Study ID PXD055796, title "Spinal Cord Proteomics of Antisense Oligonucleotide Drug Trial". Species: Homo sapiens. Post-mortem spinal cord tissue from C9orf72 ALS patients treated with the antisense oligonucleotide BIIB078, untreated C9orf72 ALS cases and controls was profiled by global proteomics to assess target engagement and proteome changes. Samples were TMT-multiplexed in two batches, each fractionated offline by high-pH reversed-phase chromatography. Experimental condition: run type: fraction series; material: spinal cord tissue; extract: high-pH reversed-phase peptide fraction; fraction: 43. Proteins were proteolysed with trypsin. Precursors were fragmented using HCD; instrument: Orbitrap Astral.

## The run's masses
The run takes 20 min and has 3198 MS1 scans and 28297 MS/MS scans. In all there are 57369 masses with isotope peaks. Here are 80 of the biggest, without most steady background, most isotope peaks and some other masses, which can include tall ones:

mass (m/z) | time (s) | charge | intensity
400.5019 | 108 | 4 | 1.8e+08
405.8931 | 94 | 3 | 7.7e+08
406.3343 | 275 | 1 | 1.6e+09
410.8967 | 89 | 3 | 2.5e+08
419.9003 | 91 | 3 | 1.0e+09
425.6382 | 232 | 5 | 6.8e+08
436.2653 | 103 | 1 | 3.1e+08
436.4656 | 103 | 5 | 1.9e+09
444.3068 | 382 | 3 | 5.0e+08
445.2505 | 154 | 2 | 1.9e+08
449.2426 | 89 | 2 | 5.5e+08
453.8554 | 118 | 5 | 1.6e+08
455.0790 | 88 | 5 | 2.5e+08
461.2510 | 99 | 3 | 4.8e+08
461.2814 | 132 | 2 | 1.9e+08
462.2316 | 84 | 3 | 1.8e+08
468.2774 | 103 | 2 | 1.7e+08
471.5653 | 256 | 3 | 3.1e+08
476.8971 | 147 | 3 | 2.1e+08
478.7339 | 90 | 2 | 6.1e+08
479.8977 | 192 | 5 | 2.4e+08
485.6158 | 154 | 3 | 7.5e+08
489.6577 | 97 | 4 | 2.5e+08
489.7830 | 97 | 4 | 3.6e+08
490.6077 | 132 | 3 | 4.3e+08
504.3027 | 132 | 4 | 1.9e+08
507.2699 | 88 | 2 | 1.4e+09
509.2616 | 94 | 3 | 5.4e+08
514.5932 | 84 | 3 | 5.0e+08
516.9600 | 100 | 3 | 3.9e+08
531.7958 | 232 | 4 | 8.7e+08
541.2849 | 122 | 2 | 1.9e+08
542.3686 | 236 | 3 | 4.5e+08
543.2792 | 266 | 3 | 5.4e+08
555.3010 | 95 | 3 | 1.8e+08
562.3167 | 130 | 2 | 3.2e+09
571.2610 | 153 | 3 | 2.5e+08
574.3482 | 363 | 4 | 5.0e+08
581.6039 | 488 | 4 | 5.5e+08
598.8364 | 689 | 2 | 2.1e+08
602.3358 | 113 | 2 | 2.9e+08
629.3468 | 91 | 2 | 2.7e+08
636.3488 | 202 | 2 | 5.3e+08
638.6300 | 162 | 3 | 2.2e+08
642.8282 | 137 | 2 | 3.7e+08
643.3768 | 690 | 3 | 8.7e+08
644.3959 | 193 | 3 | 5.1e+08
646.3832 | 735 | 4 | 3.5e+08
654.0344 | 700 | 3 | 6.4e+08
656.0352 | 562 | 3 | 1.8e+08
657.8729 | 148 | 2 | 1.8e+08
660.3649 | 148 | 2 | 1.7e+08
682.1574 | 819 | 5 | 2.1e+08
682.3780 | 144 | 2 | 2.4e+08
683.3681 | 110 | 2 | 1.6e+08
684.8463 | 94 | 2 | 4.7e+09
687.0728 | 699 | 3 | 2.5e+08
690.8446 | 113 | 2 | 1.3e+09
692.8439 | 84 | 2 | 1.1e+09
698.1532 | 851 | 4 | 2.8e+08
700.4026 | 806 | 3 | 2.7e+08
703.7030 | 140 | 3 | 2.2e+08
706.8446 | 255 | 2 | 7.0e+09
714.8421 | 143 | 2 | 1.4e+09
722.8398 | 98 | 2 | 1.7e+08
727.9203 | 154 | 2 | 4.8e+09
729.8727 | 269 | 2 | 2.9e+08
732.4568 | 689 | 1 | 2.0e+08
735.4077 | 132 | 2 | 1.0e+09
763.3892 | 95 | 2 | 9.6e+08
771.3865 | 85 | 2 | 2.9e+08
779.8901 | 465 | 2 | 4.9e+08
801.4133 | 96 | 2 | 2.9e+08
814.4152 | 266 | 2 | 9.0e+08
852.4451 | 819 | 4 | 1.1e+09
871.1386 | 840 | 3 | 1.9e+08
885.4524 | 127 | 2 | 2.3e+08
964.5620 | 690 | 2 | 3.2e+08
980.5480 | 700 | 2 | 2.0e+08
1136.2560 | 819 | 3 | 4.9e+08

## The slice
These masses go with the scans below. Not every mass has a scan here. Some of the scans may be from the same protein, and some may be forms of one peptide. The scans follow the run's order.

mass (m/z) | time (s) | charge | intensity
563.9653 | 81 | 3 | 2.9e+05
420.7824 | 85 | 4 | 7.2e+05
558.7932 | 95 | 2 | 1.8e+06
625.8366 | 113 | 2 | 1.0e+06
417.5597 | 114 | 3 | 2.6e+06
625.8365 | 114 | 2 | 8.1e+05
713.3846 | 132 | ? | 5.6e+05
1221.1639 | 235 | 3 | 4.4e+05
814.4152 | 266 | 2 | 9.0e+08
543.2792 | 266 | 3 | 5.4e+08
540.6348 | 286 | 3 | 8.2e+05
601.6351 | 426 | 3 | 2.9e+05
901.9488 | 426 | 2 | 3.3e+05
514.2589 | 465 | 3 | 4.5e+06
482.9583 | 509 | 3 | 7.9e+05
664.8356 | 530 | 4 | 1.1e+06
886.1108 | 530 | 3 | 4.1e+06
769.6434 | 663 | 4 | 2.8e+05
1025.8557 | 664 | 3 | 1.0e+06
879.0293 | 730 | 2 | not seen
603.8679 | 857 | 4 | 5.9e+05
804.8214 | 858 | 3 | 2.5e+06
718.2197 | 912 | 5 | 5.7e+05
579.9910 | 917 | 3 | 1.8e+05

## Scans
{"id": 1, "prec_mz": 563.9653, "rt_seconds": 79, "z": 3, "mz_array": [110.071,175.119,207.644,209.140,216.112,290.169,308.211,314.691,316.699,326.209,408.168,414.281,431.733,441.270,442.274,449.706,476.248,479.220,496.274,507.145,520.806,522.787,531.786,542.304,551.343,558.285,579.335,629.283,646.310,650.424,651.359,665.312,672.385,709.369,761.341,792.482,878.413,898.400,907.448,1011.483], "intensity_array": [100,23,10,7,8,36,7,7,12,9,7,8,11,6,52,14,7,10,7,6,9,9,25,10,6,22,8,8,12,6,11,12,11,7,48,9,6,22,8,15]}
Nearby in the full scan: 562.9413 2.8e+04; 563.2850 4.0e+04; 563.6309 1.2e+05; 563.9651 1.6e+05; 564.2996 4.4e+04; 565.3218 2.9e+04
Fragment matches: Imm-H at 110.071, b1 at 442.274, y6 at 761.341, b2++ at 290.169, y1 at 175.119, y7 at 898.400, y8 at 1011.483, y7++ at 449.706, y5 at 646.310, a1 at 414.281, b2 at 579.335, y5-NH3 at 629.283, a2 at 551.343
Rank 1: [+304.2071]-HHVLHDQEVDR at M+1
Confidence in the match: near certain

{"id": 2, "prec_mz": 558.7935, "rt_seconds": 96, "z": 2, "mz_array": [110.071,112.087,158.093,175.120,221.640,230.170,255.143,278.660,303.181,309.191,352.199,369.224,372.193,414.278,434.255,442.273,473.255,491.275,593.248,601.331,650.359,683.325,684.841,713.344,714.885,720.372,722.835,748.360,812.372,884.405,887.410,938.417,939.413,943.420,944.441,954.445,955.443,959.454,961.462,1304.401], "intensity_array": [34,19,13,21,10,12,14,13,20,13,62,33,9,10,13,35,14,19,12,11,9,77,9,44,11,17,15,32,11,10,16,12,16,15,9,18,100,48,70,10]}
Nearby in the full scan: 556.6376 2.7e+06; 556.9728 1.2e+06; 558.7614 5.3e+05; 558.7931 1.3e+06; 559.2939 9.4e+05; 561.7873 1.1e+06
Fragment matches: y6 at 683.325, y3-NH3 at 352.199, y3 at 369.224, b4 at 748.360, y1 at 175.120, b2 at 491.275, Imm-R-NH3 at 112.087, y2-NH3 at 255.143, y1-NH3 at 158.093, b1 at 434.255
Rank 1: [+304.2071]-EGPC[+57.0215]PPR
Confidence in the match: very likely

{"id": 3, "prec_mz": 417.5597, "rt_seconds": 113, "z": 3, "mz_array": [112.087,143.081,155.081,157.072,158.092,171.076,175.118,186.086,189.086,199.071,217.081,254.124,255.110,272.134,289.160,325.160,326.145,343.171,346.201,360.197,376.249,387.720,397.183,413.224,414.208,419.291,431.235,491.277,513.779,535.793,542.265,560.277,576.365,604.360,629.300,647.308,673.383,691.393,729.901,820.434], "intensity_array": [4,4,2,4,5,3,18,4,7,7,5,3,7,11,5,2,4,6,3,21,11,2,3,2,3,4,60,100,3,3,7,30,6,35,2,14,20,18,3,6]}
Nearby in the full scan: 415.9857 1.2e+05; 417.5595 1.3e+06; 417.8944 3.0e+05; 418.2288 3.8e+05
Fragment matches: b2 at 491.277, y4 at 431.235, b3 at 604.360, y5 at 560.277, y3 at 360.197, b4-H2O at 673.383, y1 at 175.118, b4 at 691.393, y6 at 647.308, y2-NH3 at 272.134, b1 at 376.249, y5-H2O at 542.265, int(SE-H2O) at 199.071, int(SE-CO) at 189.086, b5 at 820.434, a3 at 576.365, y3-NH3 at 343.171, int(SE) at 217.081, y1-NH3 at 158.092, y2 at 289.160, Imm-R-NH3 at 112.087, int(AN) at 186.086, int(AA) at 143.081, y4-NH3 at 414.208, y4-H2O at 413.224, y6-H2O at 629.300
Rank 1: [+304.2071]-ADLSEAANR
Confidence in the match: near certain

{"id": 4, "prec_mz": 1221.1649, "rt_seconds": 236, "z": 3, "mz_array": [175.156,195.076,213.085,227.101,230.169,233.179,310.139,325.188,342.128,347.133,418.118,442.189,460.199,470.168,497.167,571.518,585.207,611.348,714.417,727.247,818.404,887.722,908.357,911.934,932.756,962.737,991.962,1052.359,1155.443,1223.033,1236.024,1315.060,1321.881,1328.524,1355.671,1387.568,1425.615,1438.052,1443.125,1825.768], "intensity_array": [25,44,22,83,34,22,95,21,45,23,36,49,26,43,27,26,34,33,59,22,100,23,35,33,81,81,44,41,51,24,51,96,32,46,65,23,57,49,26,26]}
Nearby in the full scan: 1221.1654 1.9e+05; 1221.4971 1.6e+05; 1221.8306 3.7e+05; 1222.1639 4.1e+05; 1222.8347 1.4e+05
Fragment matches: y18++ at 1315.060, y11++ at 991.962, y2 at 611.348, y10++ at 911.934, b4-H2O at 497.167, y16++ at 1223.033
Rank 1: [+42.0106]-MDPETC[+57.0215]PC[+57.0215]PSGGSC[+57.0215]TC[+57.0215]ADSC[+57.0215]K[+304.2071]C[+57.0215]EGC[+57.0215]K[+304.2071]
Confidence in the match: toss-up

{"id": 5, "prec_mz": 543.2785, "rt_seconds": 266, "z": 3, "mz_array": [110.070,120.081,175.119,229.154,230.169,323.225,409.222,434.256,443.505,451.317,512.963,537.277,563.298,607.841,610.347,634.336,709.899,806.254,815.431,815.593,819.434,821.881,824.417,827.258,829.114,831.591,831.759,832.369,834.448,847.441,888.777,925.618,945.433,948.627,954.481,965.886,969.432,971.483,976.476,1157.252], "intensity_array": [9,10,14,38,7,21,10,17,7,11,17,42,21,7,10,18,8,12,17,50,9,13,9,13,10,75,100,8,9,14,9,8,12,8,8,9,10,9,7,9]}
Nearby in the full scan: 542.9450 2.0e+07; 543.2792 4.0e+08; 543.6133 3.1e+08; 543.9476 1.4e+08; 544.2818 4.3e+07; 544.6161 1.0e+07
Fragment matches: y4 at 537.277, b2 at 563.298, b3 at 634.336, b1 at 434.256, y7-H2O at 847.441, y1 at 175.119, Imm-F at 120.081, y3 at 409.222, y8-H2O at 976.476
Rank 1: [+304.2071]-EEAENTLQSFR
Confidence in the match: near certain

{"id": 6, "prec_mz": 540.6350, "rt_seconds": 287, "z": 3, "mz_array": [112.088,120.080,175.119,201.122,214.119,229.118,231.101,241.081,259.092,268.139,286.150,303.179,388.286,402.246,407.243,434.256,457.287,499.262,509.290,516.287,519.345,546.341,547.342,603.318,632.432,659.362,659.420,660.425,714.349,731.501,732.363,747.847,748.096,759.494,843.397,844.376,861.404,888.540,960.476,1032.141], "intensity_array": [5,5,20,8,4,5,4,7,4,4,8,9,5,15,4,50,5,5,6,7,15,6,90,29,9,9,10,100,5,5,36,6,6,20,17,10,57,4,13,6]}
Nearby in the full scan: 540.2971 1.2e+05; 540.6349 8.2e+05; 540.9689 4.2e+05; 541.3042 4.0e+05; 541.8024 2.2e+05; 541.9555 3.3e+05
Fragment matches: b3 at 660.425, b2 at 547.342, y7 at 861.404, b1 at 434.256, y6 at 732.363, y5 at 603.318, b4 at 759.494, y1 at 175.119, y7-H2O at 843.397, a2 at 519.345, y3 at 402.246, y8 at 960.476, y7-NH3 at 844.376, a3 at 632.432, y2 at 303.179, y2-NH3 at 286.150, int(VE-CO) at 201.122, int(EE-H2O) at 241.081, y4 at 516.287, y4-NH3 at 499.262, Imm-R-NH3 at 112.088, int(VE) at 229.118, a4 at 731.501, y6-H2O at 714.349, int(EE) at 259.092, b5 at 888.540, int(NV) at 214.119
Rank 1: [+304.2071]-EILVEESNVQR
Confidence in the match: near certain

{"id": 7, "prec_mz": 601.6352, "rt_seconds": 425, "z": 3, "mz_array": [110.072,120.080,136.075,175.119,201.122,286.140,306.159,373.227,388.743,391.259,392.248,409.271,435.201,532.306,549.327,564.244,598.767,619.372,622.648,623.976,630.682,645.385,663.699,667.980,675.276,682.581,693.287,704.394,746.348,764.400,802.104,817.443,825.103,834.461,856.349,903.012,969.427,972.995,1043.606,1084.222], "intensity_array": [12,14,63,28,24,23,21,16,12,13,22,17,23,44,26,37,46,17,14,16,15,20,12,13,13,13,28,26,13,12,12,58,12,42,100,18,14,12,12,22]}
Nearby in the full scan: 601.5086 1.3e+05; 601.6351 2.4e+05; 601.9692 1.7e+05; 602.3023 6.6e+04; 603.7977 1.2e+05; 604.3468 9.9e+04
Fragment matches: y6 at 856.349, Imm-Y at 136.075, b5-NH3 at 817.443, b2-NH3 at 532.306, b5 at 834.461, y4 at 564.244, y1 at 175.119, y5 at 693.287, b2 at 549.327, y3 at 435.201, int(LGD) at 286.140, b1 at 392.248, y2 at 306.159, b3-NH3 at 645.385, y7 at 969.427, y5-H2O at 675.276
Rank 1: [+304.2071]-SR[+0.9840]LGDLYEEEMR
Confidence in the match: very likely

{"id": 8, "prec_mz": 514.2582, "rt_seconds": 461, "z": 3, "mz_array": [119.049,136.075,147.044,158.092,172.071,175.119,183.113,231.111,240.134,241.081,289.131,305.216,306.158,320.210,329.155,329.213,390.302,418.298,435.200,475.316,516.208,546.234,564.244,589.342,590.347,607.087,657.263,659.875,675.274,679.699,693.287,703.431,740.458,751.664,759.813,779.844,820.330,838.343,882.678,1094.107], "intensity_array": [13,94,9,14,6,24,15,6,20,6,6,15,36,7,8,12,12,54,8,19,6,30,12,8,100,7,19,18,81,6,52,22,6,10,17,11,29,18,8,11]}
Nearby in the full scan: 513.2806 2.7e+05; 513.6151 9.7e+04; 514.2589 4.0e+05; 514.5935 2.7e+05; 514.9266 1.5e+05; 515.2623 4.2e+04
Relative to scan 7, the neutral mass is about 262.13 Da lighter. The peaks in common include scan 7's y1, y2, y3 and y4.
Fragment matches: b3 at 590.347, Imm-Y at 136.075, y5 at 675.274, b1 at 418.298, y2 at 306.158, y4-H2O at 546.234, y6-H2O at 820.330, y1 at 175.119, b4 at 703.431, b2 at 475.316, y5-H2O at 657.263, y6 at 838.343, cleaved tag at 305.216, y1-NH3 at 158.092, y4 at 564.244, a1 at 390.302, y3 at 435.200, y2-NH3 at 289.131, int(E[-18.0106]E) at 241.081
Rank 1: [+304.2071]-LGDLYE[-18.0106]EEMR
Confidence in the match: likely
Could also be: [+304.2071]-LGDLYEE[-18.0106]EMR - long shot
These differ only in where the modification sits.

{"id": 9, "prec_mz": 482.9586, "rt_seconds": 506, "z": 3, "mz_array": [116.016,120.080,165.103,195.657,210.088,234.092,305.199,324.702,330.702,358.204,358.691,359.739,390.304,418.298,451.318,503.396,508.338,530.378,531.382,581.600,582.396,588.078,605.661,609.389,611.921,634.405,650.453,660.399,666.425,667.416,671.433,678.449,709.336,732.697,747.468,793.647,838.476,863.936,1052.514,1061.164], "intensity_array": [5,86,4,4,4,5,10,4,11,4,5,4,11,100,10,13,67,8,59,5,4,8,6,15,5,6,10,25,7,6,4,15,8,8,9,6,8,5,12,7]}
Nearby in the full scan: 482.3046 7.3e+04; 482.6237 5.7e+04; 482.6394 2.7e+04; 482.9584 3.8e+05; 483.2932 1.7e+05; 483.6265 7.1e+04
Fragment matches: b1 at 418.298, Imm-F at 120.080, y2 at 508.338, b2 at 531.382, y3 at 609.389, b3 at 678.449, a1 at 390.304, a3 at 650.453, y3++ at 305.199, y1 at 451.318, b4 at 838.476
Rank 1: [+304.2071]-LIFC[+57.0215]TGK[+304.2071]
Confidence in the match: likely
Could also be: [+304.2071]-LLFC[+57.0215]TGK[+304.2071] - long shot
The sequence fits with Ile and with Leu.

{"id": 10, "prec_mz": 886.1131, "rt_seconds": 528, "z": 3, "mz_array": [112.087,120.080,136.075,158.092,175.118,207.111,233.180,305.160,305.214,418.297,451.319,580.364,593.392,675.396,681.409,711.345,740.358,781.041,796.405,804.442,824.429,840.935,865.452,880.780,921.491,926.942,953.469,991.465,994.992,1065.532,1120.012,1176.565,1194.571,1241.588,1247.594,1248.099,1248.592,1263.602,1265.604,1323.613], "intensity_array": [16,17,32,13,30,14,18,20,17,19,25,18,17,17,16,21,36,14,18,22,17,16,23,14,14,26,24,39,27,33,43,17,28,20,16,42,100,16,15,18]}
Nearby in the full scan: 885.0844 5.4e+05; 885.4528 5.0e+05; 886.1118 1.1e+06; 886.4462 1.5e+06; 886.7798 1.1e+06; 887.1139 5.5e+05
Fragment matches: y18++ at 1120.012, y16++ at 991.465, y12++ at 740.358, y9 at 1065.532, y1 at 175.118, y10 at 1194.571, b14-H2O++ at 994.992, y15++ at 926.942, b13++ at 953.469, y7 at 865.452, b4 at 804.442, y2-NH3 at 305.160, b18++ at 1241.588, b1 at 418.297, y11 at 1323.613, b10++ at 796.405, y10-H2O at 1176.565, b3 at 675.396, Imm-F at 120.080, cleaved tag at 305.214, Imm-R-NH3 at 112.087, y1-NH3 at 158.092
Rank 1: [+304.2071]-LQEEMLQ[+0.9840]REEAENTLQSFR
Confidence in the match: very likely

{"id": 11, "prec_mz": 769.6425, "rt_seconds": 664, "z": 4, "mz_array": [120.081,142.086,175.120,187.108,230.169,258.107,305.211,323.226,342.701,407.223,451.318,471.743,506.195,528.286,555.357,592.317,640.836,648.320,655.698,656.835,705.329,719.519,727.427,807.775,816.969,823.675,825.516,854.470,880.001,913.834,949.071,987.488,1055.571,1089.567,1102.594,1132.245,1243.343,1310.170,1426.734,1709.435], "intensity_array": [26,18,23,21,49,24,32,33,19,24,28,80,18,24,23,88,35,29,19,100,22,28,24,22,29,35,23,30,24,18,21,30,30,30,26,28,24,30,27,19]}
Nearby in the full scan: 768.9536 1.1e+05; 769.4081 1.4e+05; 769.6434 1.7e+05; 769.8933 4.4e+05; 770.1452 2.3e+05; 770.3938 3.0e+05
Fragment matches: b8++ at 656.835, b7++ at 592.317, b5++ at 471.743, cleaved tag at 305.211, b6 at 1055.571, b8-NH3++ at 648.320, b6++ at 528.286, b4++ at 407.223, b2 at 555.357, b3++ at 342.701
Rank 1: [+304.2071]-LHEEEIQELQAQIQEQHVQIDVD
Confidence in the match: very likely

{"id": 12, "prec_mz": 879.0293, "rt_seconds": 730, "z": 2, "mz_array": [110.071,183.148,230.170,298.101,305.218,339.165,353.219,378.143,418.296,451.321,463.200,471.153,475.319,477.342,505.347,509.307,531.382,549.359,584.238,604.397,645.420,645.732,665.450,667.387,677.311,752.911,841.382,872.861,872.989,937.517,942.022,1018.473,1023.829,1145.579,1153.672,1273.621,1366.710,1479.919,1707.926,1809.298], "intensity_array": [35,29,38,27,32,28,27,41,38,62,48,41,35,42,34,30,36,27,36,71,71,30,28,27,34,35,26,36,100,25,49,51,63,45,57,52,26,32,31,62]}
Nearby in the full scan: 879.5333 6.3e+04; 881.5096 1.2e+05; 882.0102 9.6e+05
Fragment matches: b3 at 604.397, y1 at 451.321, y7 at 1153.672, a2 at 477.342, b1 at 418.296, y3 at 665.450
Rank 1: [+304.2071]-LSVPMPYTLK[+304.2071]
Confidence in the match: very likely

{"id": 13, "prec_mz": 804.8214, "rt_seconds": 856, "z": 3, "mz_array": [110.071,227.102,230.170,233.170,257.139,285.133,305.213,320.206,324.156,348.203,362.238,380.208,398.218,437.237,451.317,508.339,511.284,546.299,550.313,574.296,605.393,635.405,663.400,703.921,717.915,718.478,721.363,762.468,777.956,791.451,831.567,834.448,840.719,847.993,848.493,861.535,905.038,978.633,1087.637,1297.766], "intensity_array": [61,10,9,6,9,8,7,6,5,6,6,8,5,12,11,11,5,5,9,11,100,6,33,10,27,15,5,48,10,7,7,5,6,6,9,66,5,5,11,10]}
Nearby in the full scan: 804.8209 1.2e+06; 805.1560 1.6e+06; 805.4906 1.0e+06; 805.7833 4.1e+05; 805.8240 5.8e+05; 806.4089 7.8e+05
Fragment matches: y3 at 605.393, b6 at 861.535, Imm-H at 110.071, b5 at 762.468, b4 at 663.400, b11++ at 717.915, y4 at 718.478, int(PEPL) at 437.237, y1 at 451.317, y2 at 508.339, b8 at 1087.637, int(PEPLH) at 574.296, int(PE) at 227.102, b10 at 1297.766, int(HF-CO) at 257.139, b13++ isotope at 848.493, b3 at 550.313, int(HF) at 285.133, b12++ at 791.451, cleaved tag at 305.213, y5 at 831.567, a4 at 635.405, b13++ at 847.993, int(PLH) at 348.203, b1 at 362.238, int(PEPLHF) at 721.363, y6 at 978.633, int(PEP) at 324.156, int(LHF) at 398.218
Rank 1: [+304.2071]-GTSIVVPEPLHFLLPGK[+304.2071]
Confidence in the match: near certain

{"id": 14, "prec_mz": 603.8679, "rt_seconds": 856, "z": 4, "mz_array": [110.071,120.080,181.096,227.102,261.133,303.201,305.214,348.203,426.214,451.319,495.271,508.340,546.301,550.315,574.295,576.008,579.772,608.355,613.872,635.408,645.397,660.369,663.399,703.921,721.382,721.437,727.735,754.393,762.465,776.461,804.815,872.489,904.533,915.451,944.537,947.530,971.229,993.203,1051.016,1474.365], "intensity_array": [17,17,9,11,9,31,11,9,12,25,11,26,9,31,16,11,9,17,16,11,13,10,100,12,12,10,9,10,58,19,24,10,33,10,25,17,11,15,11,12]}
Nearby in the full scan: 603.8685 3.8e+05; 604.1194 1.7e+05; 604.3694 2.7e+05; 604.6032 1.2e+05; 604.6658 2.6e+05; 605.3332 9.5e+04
Same neutral mass as scan 13, at another charge and at about the same time. Recurring here: that scan's b3, b4, b5, y1 and y2.
Fragment matches: b4 at 663.399, b5 at 762.465, b14++ at 904.533, y3++ at 303.201, b3 at 550.315, y2 at 508.340, y1 at 451.319, precursor+++ at 804.815, y11++ at 776.461, Imm-H at 110.071, int(PLHFL) at 608.355, Imm-F at 120.080, int(PEPLH) at 574.295, cleaved tag at 305.214, int(PE) at 227.102, int(PLHF) at 495.271, int(PLHFLL) at 721.437, int(PLH) at 348.203
Rank 1: [+304.2071]-GTSIVVPEPLHFLLPGK[+304.2071]
Confidence in the match: very likely

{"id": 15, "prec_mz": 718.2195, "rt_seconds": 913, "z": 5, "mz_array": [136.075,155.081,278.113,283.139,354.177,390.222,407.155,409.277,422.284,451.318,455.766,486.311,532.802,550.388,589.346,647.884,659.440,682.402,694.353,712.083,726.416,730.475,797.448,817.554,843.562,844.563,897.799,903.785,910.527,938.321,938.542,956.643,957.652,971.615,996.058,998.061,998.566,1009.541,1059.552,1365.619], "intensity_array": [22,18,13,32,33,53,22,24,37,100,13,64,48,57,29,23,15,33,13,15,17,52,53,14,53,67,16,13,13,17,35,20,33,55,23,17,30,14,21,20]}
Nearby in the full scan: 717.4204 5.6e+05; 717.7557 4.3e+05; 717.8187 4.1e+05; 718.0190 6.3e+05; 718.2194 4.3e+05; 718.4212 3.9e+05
Fragment matches: y1 at 451.318, y7++ at 486.311, y2 at 550.388, y7 at 971.615, b6 at 797.448, int(PGQA) at 354.177, int(PGQ) at 283.139, y5++ at 409.277, y11-NH3++ at 647.884, y5 at 817.554, b7 at 910.527
Rank 1: [+304.2071]-GPPPSGIATLVSGIAGGAIPGQAPGSVPGPGLVK[+304.2071] at M+2
Confidence in the match: toss-up

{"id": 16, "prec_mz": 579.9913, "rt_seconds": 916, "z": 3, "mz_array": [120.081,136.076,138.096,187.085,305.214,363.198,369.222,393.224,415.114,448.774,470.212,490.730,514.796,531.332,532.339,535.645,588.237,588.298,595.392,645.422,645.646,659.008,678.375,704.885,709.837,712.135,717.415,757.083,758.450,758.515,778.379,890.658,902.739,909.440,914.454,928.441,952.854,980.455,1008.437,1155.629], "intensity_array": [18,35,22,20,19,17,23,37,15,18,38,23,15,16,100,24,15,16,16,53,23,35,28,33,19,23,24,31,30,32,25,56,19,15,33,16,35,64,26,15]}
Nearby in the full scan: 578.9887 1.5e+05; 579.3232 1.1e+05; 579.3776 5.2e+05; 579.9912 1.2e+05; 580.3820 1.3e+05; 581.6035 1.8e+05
Fragment matches: b2 at 532.339, y8 at 980.455, b3 at 645.422, y3 at 393.224, y8++ at 490.730, cleaved tag at 305.214, Imm-F at 120.081
Rank 1: [+304.2071]-LNLIQSWADAFR
Confidence in the match: toss-up

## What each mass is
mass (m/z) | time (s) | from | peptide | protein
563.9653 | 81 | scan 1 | [+304.2071]-HHVLHDQEVDR at M+1 | OGDHL
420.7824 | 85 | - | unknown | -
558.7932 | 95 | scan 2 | [+304.2071]-EGPC[+57.0215]PPR | WDR81
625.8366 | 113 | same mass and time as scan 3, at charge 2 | [+304.2071]-ADLSEAANR | VIM
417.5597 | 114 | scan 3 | [+304.2071]-ADLSEAANR | VIM
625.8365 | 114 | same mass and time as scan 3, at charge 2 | [+304.2071]-ADLSEAANR | VIM
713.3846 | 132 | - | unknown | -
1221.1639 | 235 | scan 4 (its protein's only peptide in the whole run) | [+42.0106]-MDPETC[+57.0215]PC[+57.0215]PSGGSC[+57.0215]TC[+57.0215]ADSC[+57.0215]K[+304.2071]C[+57.0215]EGC[+57.0215]K[+304.2071] (uncertain) | MT3, if the peptide is right (rests on one peptide)
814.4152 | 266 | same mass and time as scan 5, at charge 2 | [+304.2071]-EEAENTLQSFR | VIM
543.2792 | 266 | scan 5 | [+304.2071]-EEAENTLQSFR | VIM
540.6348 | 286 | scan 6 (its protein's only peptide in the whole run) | [+304.2071]-EILVEESNVQR | PPP4C (rests on one peptide)
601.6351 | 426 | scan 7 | [+304.2071]-SR[+0.9840]LGDLYEEEMR | VIM
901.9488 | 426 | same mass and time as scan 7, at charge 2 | [+304.2071]-SR[+0.9840]LGDLYEEEMR | VIM
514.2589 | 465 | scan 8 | [+304.2071]-LGDLYE[-18.0106]EEMR (site uncertain) | VIM
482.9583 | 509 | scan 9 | [+304.2071]-LIFC[+57.0215]TGK[+304.2071] (I or L uncertain) | OGDHL (or a close relative)
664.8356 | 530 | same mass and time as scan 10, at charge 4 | [+304.2071]-LQEEMLQ[+0.9840]REEAENTLQSFR | VIM
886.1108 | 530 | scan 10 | [+304.2071]-LQEEMLQ[+0.9840]REEAENTLQSFR | VIM
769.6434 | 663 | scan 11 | [+304.2071]-LHEEEIQELQAQIQEQHVQIDVD | VIM
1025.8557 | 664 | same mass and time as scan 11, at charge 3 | [+304.2071]-LHEEEIQELQAQIQEQHVQIDVD | VIM
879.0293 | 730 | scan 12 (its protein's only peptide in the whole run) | [+304.2071]-LSVPMPYTLK[+304.2071] | NCF2 (rests on one peptide)
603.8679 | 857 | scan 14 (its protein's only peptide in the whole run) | [+304.2071]-GTSIVVPEPLHFLLPGK[+304.2071] | UFSP2 (rests on one peptide)
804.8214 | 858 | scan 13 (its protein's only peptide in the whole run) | [+304.2071]-GTSIVVPEPLHFLLPGK[+304.2071] | UFSP2 (rests on one peptide)
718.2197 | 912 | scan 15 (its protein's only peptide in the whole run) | [+304.2071]-GPPPSGIATLVSGIAGGAIPGQAPGSVPGPGLVK[+304.2071] at M+2 (uncertain) | DCTN1, if the peptide is right (rests on one peptide)
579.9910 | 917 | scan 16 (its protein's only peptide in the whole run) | [+304.2071]-LNLIQSWADAFR (only a guess) | TOM1, if the peptide is right (rests on one peptide)

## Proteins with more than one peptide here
- Scans 1 and 9: 2 peptides of 2-oxoglutarate dehydrogenase-like, mitochondrial (OGDHL, Q9ULD0). These scans cover residues 674-684 and 887-893 of its 1010 residues. 1 of the peptides could also come from a close relative.
- Scans 3, 5, 7, 8, 10 and 11: 6 peptides of Vimentin (VIM, P08670). These scans cover residues 144-155, 189-207, 237-259 and 296-304 of its 466 residues.